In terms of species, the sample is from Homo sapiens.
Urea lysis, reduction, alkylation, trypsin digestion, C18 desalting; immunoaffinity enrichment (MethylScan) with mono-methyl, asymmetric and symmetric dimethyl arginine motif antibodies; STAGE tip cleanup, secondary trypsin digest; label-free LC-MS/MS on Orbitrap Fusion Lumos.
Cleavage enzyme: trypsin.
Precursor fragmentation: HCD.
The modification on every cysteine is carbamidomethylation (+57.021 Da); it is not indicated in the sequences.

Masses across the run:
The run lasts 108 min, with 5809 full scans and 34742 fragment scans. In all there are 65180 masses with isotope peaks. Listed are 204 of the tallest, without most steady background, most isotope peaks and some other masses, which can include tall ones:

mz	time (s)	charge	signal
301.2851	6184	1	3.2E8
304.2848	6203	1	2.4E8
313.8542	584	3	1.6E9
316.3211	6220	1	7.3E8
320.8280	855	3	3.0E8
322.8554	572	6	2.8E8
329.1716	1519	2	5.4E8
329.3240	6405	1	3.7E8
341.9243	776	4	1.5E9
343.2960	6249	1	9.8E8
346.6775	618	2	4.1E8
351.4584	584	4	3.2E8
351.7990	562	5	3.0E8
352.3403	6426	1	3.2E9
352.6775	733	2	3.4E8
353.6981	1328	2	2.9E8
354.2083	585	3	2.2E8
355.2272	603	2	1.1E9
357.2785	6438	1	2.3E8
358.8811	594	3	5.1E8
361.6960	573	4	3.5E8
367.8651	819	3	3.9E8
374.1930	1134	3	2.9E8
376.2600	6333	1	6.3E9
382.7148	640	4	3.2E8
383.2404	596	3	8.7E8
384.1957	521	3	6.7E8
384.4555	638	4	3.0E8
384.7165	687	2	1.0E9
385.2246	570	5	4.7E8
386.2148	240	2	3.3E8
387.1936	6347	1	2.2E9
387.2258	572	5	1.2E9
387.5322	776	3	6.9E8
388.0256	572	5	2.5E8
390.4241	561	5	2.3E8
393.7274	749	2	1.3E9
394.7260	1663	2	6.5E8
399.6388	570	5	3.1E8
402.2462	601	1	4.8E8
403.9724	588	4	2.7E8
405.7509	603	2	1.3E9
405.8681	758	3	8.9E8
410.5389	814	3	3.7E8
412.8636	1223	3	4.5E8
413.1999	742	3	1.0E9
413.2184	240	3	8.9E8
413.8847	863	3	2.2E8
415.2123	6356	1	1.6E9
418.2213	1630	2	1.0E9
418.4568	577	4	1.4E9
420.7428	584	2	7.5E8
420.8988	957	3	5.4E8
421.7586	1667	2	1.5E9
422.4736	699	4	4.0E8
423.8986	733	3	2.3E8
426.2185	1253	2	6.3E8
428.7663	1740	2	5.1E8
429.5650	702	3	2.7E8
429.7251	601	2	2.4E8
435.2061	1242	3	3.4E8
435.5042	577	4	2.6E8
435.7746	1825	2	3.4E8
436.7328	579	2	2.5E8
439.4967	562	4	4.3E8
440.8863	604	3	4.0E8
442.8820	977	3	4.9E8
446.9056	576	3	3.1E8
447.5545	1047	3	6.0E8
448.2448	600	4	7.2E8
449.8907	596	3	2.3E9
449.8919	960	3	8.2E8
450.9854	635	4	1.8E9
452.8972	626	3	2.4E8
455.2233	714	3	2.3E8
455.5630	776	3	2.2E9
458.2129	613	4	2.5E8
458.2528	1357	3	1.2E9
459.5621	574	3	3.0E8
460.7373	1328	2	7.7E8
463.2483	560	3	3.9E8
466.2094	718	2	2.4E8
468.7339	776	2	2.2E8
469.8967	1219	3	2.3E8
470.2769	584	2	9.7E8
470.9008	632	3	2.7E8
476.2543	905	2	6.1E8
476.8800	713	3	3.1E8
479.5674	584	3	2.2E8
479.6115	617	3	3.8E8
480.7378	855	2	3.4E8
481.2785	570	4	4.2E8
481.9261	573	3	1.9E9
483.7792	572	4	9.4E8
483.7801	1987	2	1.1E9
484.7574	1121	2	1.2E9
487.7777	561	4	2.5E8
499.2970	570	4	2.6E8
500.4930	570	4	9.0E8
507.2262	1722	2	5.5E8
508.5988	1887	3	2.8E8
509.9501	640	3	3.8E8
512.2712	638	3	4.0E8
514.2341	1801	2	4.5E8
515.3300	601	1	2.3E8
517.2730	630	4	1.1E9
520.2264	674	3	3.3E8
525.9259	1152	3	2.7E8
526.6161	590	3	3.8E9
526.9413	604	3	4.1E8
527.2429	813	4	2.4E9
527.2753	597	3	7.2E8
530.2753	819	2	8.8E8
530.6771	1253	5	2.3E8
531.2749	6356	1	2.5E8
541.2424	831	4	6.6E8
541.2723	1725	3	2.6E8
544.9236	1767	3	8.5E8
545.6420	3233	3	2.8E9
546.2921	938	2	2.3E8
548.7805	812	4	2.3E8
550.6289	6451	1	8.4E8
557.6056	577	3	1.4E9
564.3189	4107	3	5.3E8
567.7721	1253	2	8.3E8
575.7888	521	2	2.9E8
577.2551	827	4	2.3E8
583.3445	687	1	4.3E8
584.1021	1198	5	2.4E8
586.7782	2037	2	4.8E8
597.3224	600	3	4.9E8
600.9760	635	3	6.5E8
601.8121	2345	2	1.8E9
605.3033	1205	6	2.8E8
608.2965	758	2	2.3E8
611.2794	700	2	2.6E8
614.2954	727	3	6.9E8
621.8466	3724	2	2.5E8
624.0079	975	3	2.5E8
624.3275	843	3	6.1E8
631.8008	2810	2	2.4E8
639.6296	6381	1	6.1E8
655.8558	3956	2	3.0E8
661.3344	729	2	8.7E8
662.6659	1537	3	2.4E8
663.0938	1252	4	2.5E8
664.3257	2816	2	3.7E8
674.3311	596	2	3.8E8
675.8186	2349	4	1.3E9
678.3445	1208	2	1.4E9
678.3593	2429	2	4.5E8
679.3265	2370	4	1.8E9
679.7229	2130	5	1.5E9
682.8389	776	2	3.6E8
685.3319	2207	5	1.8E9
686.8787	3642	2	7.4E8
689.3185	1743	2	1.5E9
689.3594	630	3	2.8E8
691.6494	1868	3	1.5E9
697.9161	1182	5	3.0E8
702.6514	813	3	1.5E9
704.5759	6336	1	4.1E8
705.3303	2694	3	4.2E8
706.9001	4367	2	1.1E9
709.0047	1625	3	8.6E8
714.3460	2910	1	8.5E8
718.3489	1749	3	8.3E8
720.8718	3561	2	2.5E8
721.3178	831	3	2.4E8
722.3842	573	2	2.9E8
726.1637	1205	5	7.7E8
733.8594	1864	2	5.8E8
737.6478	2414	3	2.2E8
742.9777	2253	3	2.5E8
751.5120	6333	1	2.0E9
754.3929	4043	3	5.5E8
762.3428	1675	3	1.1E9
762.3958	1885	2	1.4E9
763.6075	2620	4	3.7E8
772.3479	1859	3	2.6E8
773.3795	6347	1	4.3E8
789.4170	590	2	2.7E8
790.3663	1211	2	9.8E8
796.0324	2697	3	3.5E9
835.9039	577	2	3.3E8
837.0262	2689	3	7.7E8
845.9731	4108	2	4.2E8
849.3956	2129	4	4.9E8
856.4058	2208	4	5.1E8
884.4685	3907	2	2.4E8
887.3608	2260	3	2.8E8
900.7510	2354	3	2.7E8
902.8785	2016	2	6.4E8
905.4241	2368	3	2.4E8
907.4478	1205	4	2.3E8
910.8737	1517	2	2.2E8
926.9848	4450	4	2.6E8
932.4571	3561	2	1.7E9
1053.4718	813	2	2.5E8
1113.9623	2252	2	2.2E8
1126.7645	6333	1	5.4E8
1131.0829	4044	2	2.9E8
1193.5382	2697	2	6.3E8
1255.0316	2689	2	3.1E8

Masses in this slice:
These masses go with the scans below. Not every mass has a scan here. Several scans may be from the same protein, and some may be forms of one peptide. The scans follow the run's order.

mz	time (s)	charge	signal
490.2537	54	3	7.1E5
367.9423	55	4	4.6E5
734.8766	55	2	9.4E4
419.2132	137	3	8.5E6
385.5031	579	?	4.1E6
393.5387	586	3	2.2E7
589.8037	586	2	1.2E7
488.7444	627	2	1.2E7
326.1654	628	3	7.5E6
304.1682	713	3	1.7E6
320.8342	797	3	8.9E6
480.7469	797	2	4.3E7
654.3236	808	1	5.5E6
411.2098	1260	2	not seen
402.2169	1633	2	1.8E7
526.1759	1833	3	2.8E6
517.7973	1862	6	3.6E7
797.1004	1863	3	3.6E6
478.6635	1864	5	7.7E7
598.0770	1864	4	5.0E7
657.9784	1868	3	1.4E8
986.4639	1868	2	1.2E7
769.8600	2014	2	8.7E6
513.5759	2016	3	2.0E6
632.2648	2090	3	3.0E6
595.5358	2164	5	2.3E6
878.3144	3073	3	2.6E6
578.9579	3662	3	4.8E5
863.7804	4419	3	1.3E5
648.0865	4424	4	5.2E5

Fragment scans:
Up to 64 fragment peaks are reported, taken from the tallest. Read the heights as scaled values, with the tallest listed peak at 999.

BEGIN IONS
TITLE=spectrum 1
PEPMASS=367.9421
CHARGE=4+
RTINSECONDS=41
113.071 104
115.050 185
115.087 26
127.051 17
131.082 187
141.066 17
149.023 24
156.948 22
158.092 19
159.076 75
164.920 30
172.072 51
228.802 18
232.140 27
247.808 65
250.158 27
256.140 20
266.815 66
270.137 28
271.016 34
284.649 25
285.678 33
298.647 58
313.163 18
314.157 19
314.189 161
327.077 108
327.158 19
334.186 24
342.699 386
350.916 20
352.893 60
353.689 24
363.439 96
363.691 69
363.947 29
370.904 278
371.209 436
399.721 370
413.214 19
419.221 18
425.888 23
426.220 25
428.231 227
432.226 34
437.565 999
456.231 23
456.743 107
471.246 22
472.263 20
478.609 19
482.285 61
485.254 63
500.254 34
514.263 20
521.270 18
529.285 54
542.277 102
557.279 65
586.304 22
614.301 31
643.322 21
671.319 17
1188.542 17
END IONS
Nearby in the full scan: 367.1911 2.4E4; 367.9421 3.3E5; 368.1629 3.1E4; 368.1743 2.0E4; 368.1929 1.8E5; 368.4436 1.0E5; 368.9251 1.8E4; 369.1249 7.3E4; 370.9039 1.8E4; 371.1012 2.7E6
Top hit: GTGR[Methyl]GGGGGGGGGAPR[Methyl]GR, 85%; something unlisted, 15%
Source protein: Serine/arginine-rich splicing factor 1 (SRSF1, Q07955)
Labelled peaks:
mz,ion
115.05,int(GG)
131.08,a2
141.07,b2-H2O
158.09,y1-NH3
159.08,b2
172.07,int(GGG)
228.80,y7+++
232.14,y2
247.81,y8+++
250.16,y4++
266.82,y9+++
270.14,b7-H2O++
285.68,y5++
298.65,b8-H2O++
314.19,y6++
327.16,b9-H2O++
334.19,y7-NH3++
342.70,y7++
353.69,y17++++
363.44,parent-H2O++++
363.69,parent-NH3++++
371.21,y8++
399.72,y9++
413.21,b16+++
428.23,y10++
437.57,y16+++
456.74,y11++
471.25,y17+++
472.26,a6
482.29,y4-NH3
485.25,y12++
500.25,b6
529.29,a7
542.28,y14++
557.28,b7
586.30,a8
614.30,b8
671.32,b9

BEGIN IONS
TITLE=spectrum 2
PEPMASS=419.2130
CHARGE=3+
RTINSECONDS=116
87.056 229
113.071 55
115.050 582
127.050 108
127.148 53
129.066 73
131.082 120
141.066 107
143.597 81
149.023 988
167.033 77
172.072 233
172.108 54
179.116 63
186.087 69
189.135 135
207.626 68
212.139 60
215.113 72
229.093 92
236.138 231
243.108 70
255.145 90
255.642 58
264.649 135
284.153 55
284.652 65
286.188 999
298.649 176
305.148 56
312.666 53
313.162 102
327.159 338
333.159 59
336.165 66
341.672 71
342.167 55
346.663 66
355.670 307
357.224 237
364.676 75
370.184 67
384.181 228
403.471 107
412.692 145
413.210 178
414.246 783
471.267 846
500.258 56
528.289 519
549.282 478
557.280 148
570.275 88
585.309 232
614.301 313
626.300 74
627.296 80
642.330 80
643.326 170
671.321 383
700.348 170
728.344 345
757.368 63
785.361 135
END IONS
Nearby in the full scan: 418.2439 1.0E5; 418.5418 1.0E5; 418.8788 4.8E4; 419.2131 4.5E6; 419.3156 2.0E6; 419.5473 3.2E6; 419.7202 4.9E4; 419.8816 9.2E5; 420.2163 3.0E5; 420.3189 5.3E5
Against scan 1, the neutral mass is about 213.12 Da lighter. Shared peaks include scan 1's b6, b7, b8 and b9. Moved by the same mass, divided by the ion's charge: that scan's y4++ to 143.60 (y2++ here), y5++ to 179.12 (y3++ here), y6++ to 207.63 (y4++ here), y7++ to 236.14 (y5++ here), y8++ to 264.65 (y6++ here).
Top hit: GTGR[Methyl]GGGGGGGGGAPR[Methyl], 85%; something unlisted, 15%
Source protein: Serine/arginine-rich splicing factor 1 (SRSF1, Q07955)
Labelled peaks:
mz,ion
87.06,int(GG-CO)
115.05,int(GG)
129.07,int(GA)
131.08,a2
141.07,b2-H2O
143.60,y2++
172.07,int(GGG)
172.11,y1-NH3
179.12,y3++
186.09,int(GGA)
189.14,y1
207.63,y4++
229.09,int(GGGG)
236.14,y5++
243.11,int(GGGA)
264.65,y6++
286.19,y2
298.65,b8-H2O++
327.16,b9-H2O++
336.17,b9++
355.67,b10-H2O++
357.22,y3
364.68,b10++
384.18,b11-H2O++
412.69,b12-H2O++
413.21,parent-H2O+++
414.25,y4
471.27,y5
500.26,b6
528.29,y6
549.28,y14++
557.28,b7
585.31,y7
614.30,b8
642.33,y8
643.33,a9
671.32,b9
700.35,a10
728.34,b10
757.37,a11
785.36,b11

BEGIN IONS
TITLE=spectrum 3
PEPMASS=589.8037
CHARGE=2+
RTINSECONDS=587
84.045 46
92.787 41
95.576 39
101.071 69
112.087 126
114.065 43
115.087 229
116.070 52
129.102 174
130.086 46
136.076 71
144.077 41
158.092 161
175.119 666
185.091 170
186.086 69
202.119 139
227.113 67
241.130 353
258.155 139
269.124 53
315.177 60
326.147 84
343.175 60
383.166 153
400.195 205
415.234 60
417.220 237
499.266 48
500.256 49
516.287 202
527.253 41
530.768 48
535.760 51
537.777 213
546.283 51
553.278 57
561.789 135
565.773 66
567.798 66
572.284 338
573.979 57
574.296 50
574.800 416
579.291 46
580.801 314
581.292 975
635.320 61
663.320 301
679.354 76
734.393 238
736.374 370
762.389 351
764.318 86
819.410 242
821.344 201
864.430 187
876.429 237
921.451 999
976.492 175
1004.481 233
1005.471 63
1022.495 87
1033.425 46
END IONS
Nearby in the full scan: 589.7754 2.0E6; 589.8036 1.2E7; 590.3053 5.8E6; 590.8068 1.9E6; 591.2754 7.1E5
Top hit: SR[Methyl]GQGYVGGQR, 99%
Source protein: Heterogeneous nuclear ribonucleoprotein U-like protein 2 (HNRNPUL2, Q1KMD3)
Labelled peaks:
mz,ion
84.05,Imm-Q-NH3
101.07,Imm-Q
112.09,Imm-R-NH3
136.08,Imm-Y
158.09,y1-NH3
175.12,y1
186.09,int(GQ)
241.13,b2-NH3
258.16,b2
315.18,b3
343.18,y3-NH3
400.20,y4-NH3
417.22,y4
499.27,y5-NH3
500.26,b5
516.29,y5
537.78,y10-NH3++
546.28,y10++
580.80,parent-H2O++
581.29,parent-NH3++
635.32,a6
663.32,b6
679.35,y6
734.39,a7
736.37,y7
762.39,b7
819.41,b8
864.43,y8
876.43,b9
921.45,y9
976.49,a10
1004.48,b10

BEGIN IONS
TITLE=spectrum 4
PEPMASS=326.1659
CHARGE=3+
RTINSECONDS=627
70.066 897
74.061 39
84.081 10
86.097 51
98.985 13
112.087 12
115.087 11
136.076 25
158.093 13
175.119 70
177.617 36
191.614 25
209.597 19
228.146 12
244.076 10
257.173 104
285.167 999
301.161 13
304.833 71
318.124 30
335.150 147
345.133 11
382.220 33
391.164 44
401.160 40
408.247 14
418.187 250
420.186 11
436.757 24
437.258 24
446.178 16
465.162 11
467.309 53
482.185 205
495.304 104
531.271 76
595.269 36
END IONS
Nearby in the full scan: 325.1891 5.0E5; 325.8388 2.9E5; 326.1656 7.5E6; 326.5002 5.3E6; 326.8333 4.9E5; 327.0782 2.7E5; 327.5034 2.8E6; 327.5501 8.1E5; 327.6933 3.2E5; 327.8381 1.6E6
Top hit: R[Methyl]GGPLM[Oxidation]CR, 99%
Source protein: RNA-binding protein 33 (RBM33, Q96EV2)
Labelled peaks:
mz,ion
70.07,Imm-P
86.10,Imm-L/I
112.09,Imm-R-NH3
158.09,y1-NH3
175.12,y1
191.61,b4++
228.15,b2
257.17,a3
285.17,b3
304.83,parent-CH4SO+++
318.12,y2-NH3
335.15,y2
382.22,b4
418.19,y3-CH4SO
465.16,y3-NH3
467.31,a5
482.19,y3
495.30,b5
531.27,y4-CH4SO
595.27,y4

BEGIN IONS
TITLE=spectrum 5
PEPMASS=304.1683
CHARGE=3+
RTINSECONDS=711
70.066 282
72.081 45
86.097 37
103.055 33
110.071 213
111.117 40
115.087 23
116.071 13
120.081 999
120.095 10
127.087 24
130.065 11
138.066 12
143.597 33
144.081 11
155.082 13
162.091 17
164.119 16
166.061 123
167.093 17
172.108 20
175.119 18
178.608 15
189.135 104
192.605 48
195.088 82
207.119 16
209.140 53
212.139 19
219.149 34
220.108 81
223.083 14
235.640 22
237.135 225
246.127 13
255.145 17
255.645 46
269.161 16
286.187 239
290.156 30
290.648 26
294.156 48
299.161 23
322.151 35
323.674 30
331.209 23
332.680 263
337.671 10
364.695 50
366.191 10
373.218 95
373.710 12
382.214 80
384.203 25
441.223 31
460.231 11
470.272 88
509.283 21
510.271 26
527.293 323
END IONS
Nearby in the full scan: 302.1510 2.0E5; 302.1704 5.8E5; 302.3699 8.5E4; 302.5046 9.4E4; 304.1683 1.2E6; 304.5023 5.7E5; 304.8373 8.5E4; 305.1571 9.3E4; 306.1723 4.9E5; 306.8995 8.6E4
Top hit: FVHGPSPR[Methyl], 99%
Source protein: Zinc finger CCCH domain-containing protein 13 (ZC3H13, Q5T200)
Labelled peaks:
mz,ion
70.07,Imm-P
72.08,Imm-V
110.07,Imm-H
120.08,Imm-F
127.09,int(GP-CO)
143.60,y2++
155.08,int(GP)
167.09,int(HG-CO)
172.11,y1-NH3
189.14,y1
192.61,b3++
195.09,int(HG)
209.14,int(VH-CO)
219.15,a2
235.64,y4++
237.14,int(VH)
255.15,y5-H2O++
269.16,y2-NH3
286.19,y2
294.16,int(VHG)
323.67,y6-H2O++
332.68,y6++
366.19,b3-H2O
373.22,y3
382.21,y7++
384.20,b3
441.22,b4
470.27,y4
509.28,y5-H2O
510.27,y5-NH3
527.29,y5

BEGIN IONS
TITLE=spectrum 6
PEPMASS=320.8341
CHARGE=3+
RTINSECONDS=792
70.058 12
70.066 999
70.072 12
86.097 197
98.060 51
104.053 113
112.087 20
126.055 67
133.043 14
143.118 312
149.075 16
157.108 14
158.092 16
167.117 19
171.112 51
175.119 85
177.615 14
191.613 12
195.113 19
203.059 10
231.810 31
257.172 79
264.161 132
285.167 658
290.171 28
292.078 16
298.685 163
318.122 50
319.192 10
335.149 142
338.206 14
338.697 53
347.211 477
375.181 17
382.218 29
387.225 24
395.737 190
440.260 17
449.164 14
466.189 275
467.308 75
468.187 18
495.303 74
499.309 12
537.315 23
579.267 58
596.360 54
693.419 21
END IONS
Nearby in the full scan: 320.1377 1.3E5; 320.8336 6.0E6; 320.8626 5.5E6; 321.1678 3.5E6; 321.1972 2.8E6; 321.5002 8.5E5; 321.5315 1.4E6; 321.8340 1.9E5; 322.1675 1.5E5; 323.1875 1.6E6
Compared with scan 4, the neutral mass is about 16.00 Da lighter. Shared peaks include that scan's b3, b4, b4++, b5, y1 and y2. Shifted by that mass: that scan's y3 to 466.19, y4 to 579.27.
Top hit: R[Methyl]GGPLMCR, 99%
Source protein: RNA-binding protein 33 (RBM33, Q96EV2)
Labelled peaks:
mz,ion
70.07,Imm-P
86.10,Imm-L/I
104.05,Imm-M
112.09,Imm-R-NH3
133.04,Imm-C(cam)
157.11,y1-H2O
158.09,y1-NH3
175.12,y1
191.61,b4++
257.17,a3
285.17,b3
292.08,int(MC)
318.12,y2-NH3
335.15,y2
382.22,b4
449.16,y3-NH3
466.19,y3
467.31,a5
495.30,b5
579.27,y4

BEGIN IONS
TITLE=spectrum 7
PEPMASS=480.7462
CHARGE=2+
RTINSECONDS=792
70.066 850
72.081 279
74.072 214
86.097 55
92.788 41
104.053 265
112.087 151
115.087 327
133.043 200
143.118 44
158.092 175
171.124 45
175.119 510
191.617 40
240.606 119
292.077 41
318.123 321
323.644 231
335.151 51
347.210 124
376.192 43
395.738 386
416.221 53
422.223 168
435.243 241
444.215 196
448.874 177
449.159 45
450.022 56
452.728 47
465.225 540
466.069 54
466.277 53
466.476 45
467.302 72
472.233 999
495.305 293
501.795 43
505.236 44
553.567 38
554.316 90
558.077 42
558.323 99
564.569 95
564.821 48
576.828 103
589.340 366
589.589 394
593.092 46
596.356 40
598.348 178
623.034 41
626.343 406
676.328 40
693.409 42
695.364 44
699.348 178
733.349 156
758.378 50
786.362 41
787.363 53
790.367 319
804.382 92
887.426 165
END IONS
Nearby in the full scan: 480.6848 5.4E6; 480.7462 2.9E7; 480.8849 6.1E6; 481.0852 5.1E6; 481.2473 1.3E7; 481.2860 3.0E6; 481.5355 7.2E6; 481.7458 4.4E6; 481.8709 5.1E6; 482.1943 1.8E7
Same neutral mass as scan 6, in a different charge state and at about the same time. The peaks in common include that scan's b4++, b5, y1 and y2.
Top hit: R[Methyl]GGPLMCR, 99%
Source protein: RNA-binding protein 33 (RBM33, Q96EV2)
Labelled peaks:
mz,ion
70.07,Imm-P
86.10,Imm-L/I
104.05,Imm-M
112.09,Imm-R-NH3
133.04,Imm-C(cam)
158.09,y1-NH3
175.12,y1
191.62,b4++
292.08,int(MC)
318.12,y2-NH3
335.15,y2
449.16,y3-NH3
472.23,parent-NH3++
495.31,b5
598.35,a6
626.34,b6
676.33,y5
733.35,y6
790.37,y7

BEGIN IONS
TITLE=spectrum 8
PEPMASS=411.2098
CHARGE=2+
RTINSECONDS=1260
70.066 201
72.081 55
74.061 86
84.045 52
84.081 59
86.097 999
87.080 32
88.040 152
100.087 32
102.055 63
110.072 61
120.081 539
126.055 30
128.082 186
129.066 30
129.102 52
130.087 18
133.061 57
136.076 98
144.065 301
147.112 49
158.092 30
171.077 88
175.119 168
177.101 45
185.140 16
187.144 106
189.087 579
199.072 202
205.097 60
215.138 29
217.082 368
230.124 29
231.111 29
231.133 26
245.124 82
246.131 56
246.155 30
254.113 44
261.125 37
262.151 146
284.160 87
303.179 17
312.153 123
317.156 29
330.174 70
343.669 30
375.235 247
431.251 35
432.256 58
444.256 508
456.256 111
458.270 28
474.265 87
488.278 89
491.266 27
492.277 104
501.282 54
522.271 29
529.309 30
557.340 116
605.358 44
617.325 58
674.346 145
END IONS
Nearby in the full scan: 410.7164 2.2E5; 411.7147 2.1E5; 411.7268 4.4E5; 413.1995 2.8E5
Top hit: FGEEIAR, 75%; something unlisted, 25%
Source protein: Programmed cell death 6-interacting protein (PDCD6IP, Q8WUM4), if the peptide is right
Labelled peaks:
mz,ion
84.05,Imm-E-H2O
86.10,Imm-L/I
102.06,Imm-E
120.08,Imm-F
158.09,y1-NH3
175.12,y1
177.10,a2
205.10,b2
246.16,y2
488.28,y4
617.33,y5
674.35,y6

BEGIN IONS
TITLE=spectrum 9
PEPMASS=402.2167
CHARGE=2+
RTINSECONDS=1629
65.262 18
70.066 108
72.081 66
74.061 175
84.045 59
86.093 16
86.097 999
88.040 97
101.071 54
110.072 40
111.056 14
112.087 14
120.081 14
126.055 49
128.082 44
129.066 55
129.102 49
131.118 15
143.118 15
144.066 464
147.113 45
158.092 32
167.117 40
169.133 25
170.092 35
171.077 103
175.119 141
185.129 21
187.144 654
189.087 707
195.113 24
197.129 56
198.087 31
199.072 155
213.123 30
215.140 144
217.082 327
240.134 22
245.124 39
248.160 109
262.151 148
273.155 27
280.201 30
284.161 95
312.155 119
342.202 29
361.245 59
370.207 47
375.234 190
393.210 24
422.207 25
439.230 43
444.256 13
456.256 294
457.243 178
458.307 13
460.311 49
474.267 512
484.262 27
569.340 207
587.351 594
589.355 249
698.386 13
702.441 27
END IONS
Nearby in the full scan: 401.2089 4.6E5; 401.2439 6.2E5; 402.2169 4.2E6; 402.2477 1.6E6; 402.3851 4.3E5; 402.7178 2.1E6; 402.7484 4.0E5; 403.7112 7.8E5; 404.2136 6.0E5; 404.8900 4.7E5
Top hit: SEILDAR, 45%; SELQAQK, 30%; something unlisted, 25%
More than one peptide fits the precursor and some of the fragments.
Source protein: Prospero homeobox protein 1 (PROX1, Q92786), if the peptide is right
Labelled peaks under the best match:
mz,ion
84.05,Imm-E-H2O
86.10,Imm-L/I
88.04,Imm-D
112.09,Imm-R-NH3
158.09,y1-NH3
175.12,y1
189.09,a2
199.07,b2-H2O
217.08,b2
312.16,b3-H2O
342.20,int(ILD)
393.21,parent-H2O++
456.26,y4-H2O
457.24,y4-NH3
474.27,y4
569.34,y5-H2O
587.35,y5
698.39,y6-H2O

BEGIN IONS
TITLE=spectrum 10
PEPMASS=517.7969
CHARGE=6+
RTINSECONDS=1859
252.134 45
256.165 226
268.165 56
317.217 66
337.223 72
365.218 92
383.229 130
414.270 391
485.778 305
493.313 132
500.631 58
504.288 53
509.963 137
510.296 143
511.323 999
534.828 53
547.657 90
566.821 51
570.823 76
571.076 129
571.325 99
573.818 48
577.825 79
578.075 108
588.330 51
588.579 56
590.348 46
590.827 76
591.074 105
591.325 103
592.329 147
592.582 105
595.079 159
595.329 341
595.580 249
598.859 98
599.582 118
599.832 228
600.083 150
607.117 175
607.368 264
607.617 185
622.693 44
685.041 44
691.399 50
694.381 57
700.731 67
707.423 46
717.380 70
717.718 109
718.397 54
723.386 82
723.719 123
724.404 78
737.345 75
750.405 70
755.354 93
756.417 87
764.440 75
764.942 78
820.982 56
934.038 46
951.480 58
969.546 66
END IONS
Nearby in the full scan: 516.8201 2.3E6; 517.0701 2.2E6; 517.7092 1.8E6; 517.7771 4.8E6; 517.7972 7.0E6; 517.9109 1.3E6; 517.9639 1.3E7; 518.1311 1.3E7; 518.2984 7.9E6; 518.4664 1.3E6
Top hit: KVTLTR[Methyl]GGLQQPPHLPAGPHAHSPVPPGIK, 80%; K[Methyl]VTLTRGGLQQPPHLPAGPHAHSPVPPGIK, 10%
Localization is not certain.
Source protein: RNA-binding protein 33 (RBM33, Q96EV2)
Labelled peaks under the best match:
mz,ion
252.13,int(PPG)
256.17,y5++
268.17,int(PGI)
317.22,y3
365.22,int(PPGI)
414.27,y4
509.96,b14+++
510.30,b14+++ iso1
511.32,y5
534.83,b10++
547.66,b15+++
590.35,b11-NH3++
598.86,b11++
622.69,b18+++
700.73,b20+++
724.40,b21+++
764.44,b14++
764.94,b14++ iso1
820.98,b15++

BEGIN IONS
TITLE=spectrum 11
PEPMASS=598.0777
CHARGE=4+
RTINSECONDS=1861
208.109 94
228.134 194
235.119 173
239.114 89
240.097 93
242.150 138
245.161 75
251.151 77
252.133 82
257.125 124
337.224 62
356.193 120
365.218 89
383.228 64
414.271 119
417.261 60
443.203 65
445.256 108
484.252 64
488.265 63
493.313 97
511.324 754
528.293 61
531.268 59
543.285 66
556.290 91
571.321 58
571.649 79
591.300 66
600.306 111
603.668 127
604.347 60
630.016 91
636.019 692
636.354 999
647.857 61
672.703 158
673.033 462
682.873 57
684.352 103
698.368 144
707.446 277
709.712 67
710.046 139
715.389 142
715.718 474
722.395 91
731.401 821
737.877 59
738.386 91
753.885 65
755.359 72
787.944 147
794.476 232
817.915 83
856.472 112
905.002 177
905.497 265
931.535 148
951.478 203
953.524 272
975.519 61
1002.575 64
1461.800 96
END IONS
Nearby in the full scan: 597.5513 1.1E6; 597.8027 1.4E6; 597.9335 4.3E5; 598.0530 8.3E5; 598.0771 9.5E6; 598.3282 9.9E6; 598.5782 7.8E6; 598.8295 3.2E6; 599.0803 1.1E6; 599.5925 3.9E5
Top hit: GGLQQPPHLPAGPHAHSPVPPGIK, 99%
Source protein: RNA-binding protein 33 (RBM33, Q96EV2)
Labelled peaks:
mz,ion
228.13,b3
235.12,int(PH)
242.15,int(LQ)
251.15,int(HL)
252.13,int(PPG)
257.13,int(QQ)
356.19,b4
365.22,int(PPGI)
414.27,y4
445.26,int(PPHL)
484.25,b5
511.32,y5
531.27,int(PAGPHA)
571.32,y17+++
603.67,y18+++
636.02,y19+++
636.35,y19+++ iso1
682.87,y14++
707.45,y7
722.40,y15-H2O++
731.40,y15++
787.94,y16++
794.48,y8
856.47,y17++
905.00,y18++
905.50,y18++ iso1
931.54,y9
953.52,y19++
1002.58,y10
1461.80,y15

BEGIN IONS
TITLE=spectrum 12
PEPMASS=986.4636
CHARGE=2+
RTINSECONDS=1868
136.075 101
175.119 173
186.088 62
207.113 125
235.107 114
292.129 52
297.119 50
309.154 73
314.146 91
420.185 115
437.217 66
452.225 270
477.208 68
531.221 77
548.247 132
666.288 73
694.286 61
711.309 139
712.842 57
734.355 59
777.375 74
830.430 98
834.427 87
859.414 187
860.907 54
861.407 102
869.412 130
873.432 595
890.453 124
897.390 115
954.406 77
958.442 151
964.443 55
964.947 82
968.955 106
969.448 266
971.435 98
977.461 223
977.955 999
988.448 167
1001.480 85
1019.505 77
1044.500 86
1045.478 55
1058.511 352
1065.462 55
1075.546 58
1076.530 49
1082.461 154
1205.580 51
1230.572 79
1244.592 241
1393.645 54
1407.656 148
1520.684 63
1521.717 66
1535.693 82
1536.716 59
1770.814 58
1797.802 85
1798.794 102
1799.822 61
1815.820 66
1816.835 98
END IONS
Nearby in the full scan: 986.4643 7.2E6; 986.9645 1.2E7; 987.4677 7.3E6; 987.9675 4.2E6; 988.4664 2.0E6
Top hit: AYGQQYWGQPGNR[Methyl]GGYR, 99%
Source protein: Heterogeneous nuclear ribonucleoprotein U-like protein 2 (HNRNPUL2, Q1KMD3)
Labelled peaks:
mz,ion
136.08,Imm-Y
175.12,y1
186.09,int(GQ)
207.11,a2
235.11,b2
292.13,b3
314.15,int(GQQ)
420.19,b4
437.22,y8-NH3++
452.23,y4
477.21,int(YGQQ)
531.22,b5-NH3
548.25,b5
694.29,b6-NH3
711.31,b6
712.84,y12++
860.91,y15-NH3++
861.41,y15-NH3++ iso1
869.41,y15++
873.43,y8-NH3
890.45,y8
897.39,b7
954.41,b8
977.46,parent-H2O++
977.96,parent-NH3++
1001.48,y9-NH3
1058.51,y10-NH3
1075.55,y10
1082.46,b9
1244.59,y11-NH3
1407.66,y12-NH3
1520.68,b13
1535.69,y13-NH3
1797.80,b16
1798.79,b16 iso1

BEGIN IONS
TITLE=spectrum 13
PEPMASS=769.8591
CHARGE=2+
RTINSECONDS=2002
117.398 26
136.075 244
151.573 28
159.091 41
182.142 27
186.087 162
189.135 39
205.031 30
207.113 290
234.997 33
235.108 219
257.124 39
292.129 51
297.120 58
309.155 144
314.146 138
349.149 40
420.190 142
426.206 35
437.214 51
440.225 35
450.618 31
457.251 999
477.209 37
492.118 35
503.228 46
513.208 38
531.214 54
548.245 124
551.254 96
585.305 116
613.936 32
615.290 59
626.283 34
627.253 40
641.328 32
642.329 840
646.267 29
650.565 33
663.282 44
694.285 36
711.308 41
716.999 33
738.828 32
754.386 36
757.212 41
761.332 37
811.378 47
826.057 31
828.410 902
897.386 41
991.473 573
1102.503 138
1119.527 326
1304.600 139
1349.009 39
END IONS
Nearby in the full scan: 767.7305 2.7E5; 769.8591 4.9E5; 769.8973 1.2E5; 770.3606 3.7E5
Relative to scan 12, this peptide measures about 433.21 Da lighter. The peaks in common include that scan's b2, b3, b4, b5, b6 and b7. Moved by the same mass: scan 12's y8 to 457.25 (y4 here), y10 to 642.33 (y6 here).
Top hit: AYGQQYWGQPGNR[Methyl], 99%
Source protein: Heterogeneous nuclear ribonucleoprotein U-like protein 2 (HNRNPUL2, Q1KMD3)
Labelled peaks:
mz,ion
136.08,Imm-Y
159.09,Imm-W
186.09,int(GQ)
189.14,y1
207.11,a2
235.11,b2
257.12,int(QQ)
292.13,b3
314.15,int(GQQ)
349.15,int(YGQ)
420.19,b4
440.23,y4-NH3
457.25,y4
477.21,int(YGQQ)
531.21,b5-NH3
548.25,b5
585.31,y5
642.33,y6
694.29,b6-NH3
711.31,b6
811.38,y7-NH3
828.41,y7
897.39,b7
991.47,y8
1102.50,y9-NH3
1119.53,y9
1304.60,y11

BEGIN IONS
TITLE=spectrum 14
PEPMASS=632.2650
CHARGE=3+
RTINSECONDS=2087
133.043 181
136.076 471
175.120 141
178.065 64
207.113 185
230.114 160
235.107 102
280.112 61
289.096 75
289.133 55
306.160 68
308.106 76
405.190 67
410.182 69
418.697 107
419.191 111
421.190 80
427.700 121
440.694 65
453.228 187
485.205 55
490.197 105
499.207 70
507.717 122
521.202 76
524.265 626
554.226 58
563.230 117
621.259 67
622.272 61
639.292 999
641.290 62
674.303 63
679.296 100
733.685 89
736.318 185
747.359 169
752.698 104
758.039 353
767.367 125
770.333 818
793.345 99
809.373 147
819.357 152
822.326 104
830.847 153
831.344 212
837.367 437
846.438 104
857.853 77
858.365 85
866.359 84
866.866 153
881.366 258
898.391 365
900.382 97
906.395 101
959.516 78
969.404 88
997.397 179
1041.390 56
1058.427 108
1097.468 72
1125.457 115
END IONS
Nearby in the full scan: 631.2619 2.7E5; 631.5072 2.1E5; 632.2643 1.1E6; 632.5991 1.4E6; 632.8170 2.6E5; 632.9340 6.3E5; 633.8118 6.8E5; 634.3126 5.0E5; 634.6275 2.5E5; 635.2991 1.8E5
Top hit: YACR[Methyl]GGGTCQMDAFMR, 99%
Source protein: Oxysterols receptor LXR-beta (NR1H2, P55055)
Labelled peaks:
mz,ion
133.04,Imm-C(cam)
136.08,Imm-Y
175.12,y1
207.11,a2
235.11,b2
289.10,int(CQ)
289.13,y2-NH3
306.16,y2
410.18,b8-H2O++
419.19,b8++
440.69,y7-H2O++
453.23,y3
490.20,b9-H2O++
499.21,b9++
521.20,y8-NH3++
524.27,y4
554.23,b10-H2O++
563.23,b10++
622.27,b5
639.29,y5
679.30,b6
736.32,b7
770.33,y6
809.37,a8
819.36,b8-H2O
822.33,y14-NH3++
830.85,y14++
831.34,y14++ iso1
837.37,b8
857.85,y15-NH3++
866.36,y15++
866.87,y15++ iso1
881.37,y7-NH3
898.39,y7
969.40,a9
997.40,b9
1041.39,y8-NH3
1058.43,y8
1097.47,a10
1125.46,b10

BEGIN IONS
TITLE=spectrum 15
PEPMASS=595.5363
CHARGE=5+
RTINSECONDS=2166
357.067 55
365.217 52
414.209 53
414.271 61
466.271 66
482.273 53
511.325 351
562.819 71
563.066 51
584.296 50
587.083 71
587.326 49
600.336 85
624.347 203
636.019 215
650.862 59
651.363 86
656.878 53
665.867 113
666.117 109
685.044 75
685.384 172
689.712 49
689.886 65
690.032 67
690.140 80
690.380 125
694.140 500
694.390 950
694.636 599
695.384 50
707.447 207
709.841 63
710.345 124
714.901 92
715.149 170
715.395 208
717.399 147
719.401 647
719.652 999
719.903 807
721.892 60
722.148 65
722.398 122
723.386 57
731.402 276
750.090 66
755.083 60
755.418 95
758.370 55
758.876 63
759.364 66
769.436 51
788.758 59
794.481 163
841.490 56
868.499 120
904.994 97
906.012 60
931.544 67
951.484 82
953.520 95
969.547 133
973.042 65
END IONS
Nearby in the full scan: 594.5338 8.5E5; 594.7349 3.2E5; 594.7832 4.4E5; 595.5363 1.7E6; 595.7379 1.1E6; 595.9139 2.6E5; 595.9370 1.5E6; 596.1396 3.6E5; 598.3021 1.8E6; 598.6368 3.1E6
Compared with scan 11, the neutral mass is about 584.36 Da heavier. Recurring here: that scan's y5, y7, y8, y9, y15++, y18++, y19++ and y19+++.
Top hit: VTLTR[Methyl]GGLQQPPHLPAGPHAHSPVPPGIK, 90%
Source protein: RNA-binding protein 33 (RBM33, Q96EV2)
Labelled peaks:
mz,ion
414.27,y4
466.27,y9++
511.33,y5
636.02,y19+++
707.45,y7
722.40,y15-H2O++
731.40,y15++
788.76,b23+++
794.48,y8
904.99,y18++
931.54,y9
953.52,y19++

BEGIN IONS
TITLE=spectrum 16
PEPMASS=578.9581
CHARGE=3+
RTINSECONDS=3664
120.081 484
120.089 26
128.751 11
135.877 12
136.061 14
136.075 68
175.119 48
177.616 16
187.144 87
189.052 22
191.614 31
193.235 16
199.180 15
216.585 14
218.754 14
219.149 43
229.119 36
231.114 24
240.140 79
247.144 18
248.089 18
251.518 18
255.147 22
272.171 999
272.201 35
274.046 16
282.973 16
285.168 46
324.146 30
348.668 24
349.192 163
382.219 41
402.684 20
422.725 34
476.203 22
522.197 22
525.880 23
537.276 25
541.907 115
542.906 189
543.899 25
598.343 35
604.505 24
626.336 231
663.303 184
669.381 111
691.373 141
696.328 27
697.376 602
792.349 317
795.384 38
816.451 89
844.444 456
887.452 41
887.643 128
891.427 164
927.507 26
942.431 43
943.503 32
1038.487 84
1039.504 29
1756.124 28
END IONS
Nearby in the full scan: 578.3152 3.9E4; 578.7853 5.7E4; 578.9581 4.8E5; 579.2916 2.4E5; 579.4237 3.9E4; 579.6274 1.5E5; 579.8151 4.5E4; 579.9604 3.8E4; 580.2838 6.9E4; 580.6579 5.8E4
Top hit: R[Methyl]GGPPFAFVEFEDPR, 99%
Source protein: Serine/arginine-rich splicing factor 1 (SRSF1, Q07955)
Labelled peaks:
mz,ion
120.08,Imm-F
175.12,y1
191.61,b4++
219.15,int(FV-CO)
229.12,int(VE)
240.14,b5++
247.14,int(FV)
255.15,y2-NH3
272.17,y2
285.17,b3
349.19,b7++
382.22,b4
422.73,b8++
598.34,a6
626.34,b6
663.30,y5
669.38,a7
697.38,b7
792.35,y6
816.45,a8
844.44,b8
891.43,y7
943.50,b9
1038.49,y8

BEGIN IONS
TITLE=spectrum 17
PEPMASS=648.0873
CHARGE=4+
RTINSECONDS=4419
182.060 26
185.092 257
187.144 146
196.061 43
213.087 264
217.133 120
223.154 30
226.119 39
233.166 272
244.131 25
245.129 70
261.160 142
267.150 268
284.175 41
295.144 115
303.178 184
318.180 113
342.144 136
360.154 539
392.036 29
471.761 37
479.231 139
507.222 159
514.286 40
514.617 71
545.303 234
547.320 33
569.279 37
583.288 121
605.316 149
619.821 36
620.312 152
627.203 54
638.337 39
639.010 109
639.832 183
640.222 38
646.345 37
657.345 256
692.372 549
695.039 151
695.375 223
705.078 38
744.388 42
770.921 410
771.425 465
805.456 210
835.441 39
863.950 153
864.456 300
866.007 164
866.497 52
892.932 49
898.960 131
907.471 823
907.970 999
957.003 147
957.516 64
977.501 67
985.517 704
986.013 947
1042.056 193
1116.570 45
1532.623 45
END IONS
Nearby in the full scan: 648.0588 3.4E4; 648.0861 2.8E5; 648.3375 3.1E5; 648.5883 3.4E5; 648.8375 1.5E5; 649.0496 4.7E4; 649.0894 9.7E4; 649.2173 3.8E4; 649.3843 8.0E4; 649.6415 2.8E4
Top hit: DPFFLGVSGEPR[Methyl]FPSHLFLEQR, 99%
Source protein: RNA-binding protein 33 (RBM33, Q96EV2)
Labelled peaks:
mz,ion
185.09,a2
213.09,b2
217.13,int(PF-CO)
226.12,int(GVS-H2O)
233.17,int(FL-CO)
244.13,int(GVS)
245.13,int(PF)
261.16,int(FL)
267.15,int(FF-CO)
295.14,int(FF)
303.18,y2
318.18,int(FLG)
342.14,b3-H2O
360.15,b3
471.76,y7++
479.23,a4
507.22,b4
514.29,y12+++
514.62,y12+++ iso1
545.30,y4
605.32,y15+++
620.31,b5
638.34,y16+++
657.35,y17+++
692.37,y5
695.04,y18+++
695.38,y18+++ iso1
770.92,y12++
771.43,y12++ iso1
805.46,y6
835.44,y13++
863.95,y14++
864.46,y14++ iso1
892.93,b16++
898.96,y15-NH3++
907.47,y15++
907.97,y15++ iso1
957.00,y16++
985.52,y17++
986.01,y17++ iso1
1042.06,y18++

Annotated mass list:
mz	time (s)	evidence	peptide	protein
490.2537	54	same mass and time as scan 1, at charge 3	GTGR[Methyl]GGGGGGGGGAPR[Methyl]GR	SRSF1
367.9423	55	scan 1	GTGR[Methyl]GGGGGGGGGAPR[Methyl]GR	SRSF1
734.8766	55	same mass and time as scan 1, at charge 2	GTGR[Methyl]GGGGGGGGGAPR[Methyl]GR	SRSF1
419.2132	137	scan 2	GTGR[Methyl]GGGGGGGGGAPR[Methyl]	SRSF1
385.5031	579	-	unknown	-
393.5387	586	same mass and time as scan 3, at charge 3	SR[Methyl]GQGYVGGQR	HNRNPUL2
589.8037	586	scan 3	SR[Methyl]GQGYVGGQR	HNRNPUL2
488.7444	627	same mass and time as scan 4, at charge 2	R[Methyl]GGPLM[Oxidation]CR	RBM33
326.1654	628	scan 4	R[Methyl]GGPLM[Oxidation]CR	RBM33
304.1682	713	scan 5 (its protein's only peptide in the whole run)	FVHGPSPR[Methyl]	ZC3H13 (rests on one peptide)
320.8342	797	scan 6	R[Methyl]GGPLMCR	RBM33
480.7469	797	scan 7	R[Methyl]GGPLMCR	RBM33
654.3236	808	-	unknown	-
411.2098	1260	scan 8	FGEEIAR (uncertain)	PDCD6IP, if the peptide is right
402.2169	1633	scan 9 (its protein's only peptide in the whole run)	SEILDAR (only a guess)	PROX1, if the peptide is right (rests on one peptide)
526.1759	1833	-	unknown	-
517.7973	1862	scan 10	KVTLTR[Methyl]GGLQQPPHLPAGPHAHSPVPPGIK (site uncertain)	RBM33
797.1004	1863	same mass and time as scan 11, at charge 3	GGLQQPPHLPAGPHAHSPVPPGIK	RBM33
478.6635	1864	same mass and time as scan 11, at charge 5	GGLQQPPHLPAGPHAHSPVPPGIK	RBM33
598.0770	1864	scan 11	GGLQQPPHLPAGPHAHSPVPPGIK	RBM33
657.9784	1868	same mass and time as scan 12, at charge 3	AYGQQYWGQPGNR[Methyl]GGYR	HNRNPUL2
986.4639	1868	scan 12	AYGQQYWGQPGNR[Methyl]GGYR	HNRNPUL2
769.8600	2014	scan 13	AYGQQYWGQPGNR[Methyl]	HNRNPUL2
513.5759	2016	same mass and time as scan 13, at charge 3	AYGQQYWGQPGNR[Methyl]	HNRNPUL2
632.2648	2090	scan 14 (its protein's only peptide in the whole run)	YACR[Methyl]GGGTCQMDAFMR	NR1H2 (rests on one peptide)
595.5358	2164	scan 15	VTLTR[Methyl]GGLQQPPHLPAGPHAHSPVPPGIK	RBM33
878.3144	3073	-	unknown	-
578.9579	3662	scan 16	R[Methyl]GGPPFAFVEFEDPR	SRSF1
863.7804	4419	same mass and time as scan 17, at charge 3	DPFFLGVSGEPR[Methyl]FPSHLFLEQR	RBM33
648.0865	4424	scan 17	DPFFLGVSGEPR[Methyl]FPSHLFLEQR	RBM33

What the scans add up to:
- Scans 1, 2 and 16: 3 peptides of Serine/arginine-rich splicing factor 1 (SRSF1, Q07955). These scans cover residues 51-65 and 94-111 of its 248 residues.
- Scans 3, 12 and 13: 3 peptides of Heterogeneous nuclear ribonucleoprotein U-like protein 2 (HNRNPUL2, Q1KMD3). These scans cover residues 655-665 and 672-688 of its 747 residues.
- Scans 4, 6, 7, 10, 11, 15 and 17: 5 peptides of RNA-binding protein 33 (RBM33, Q96EV2). These scans cover residues 279-286, 459-480 and 1023-1052 of its 1170 residues.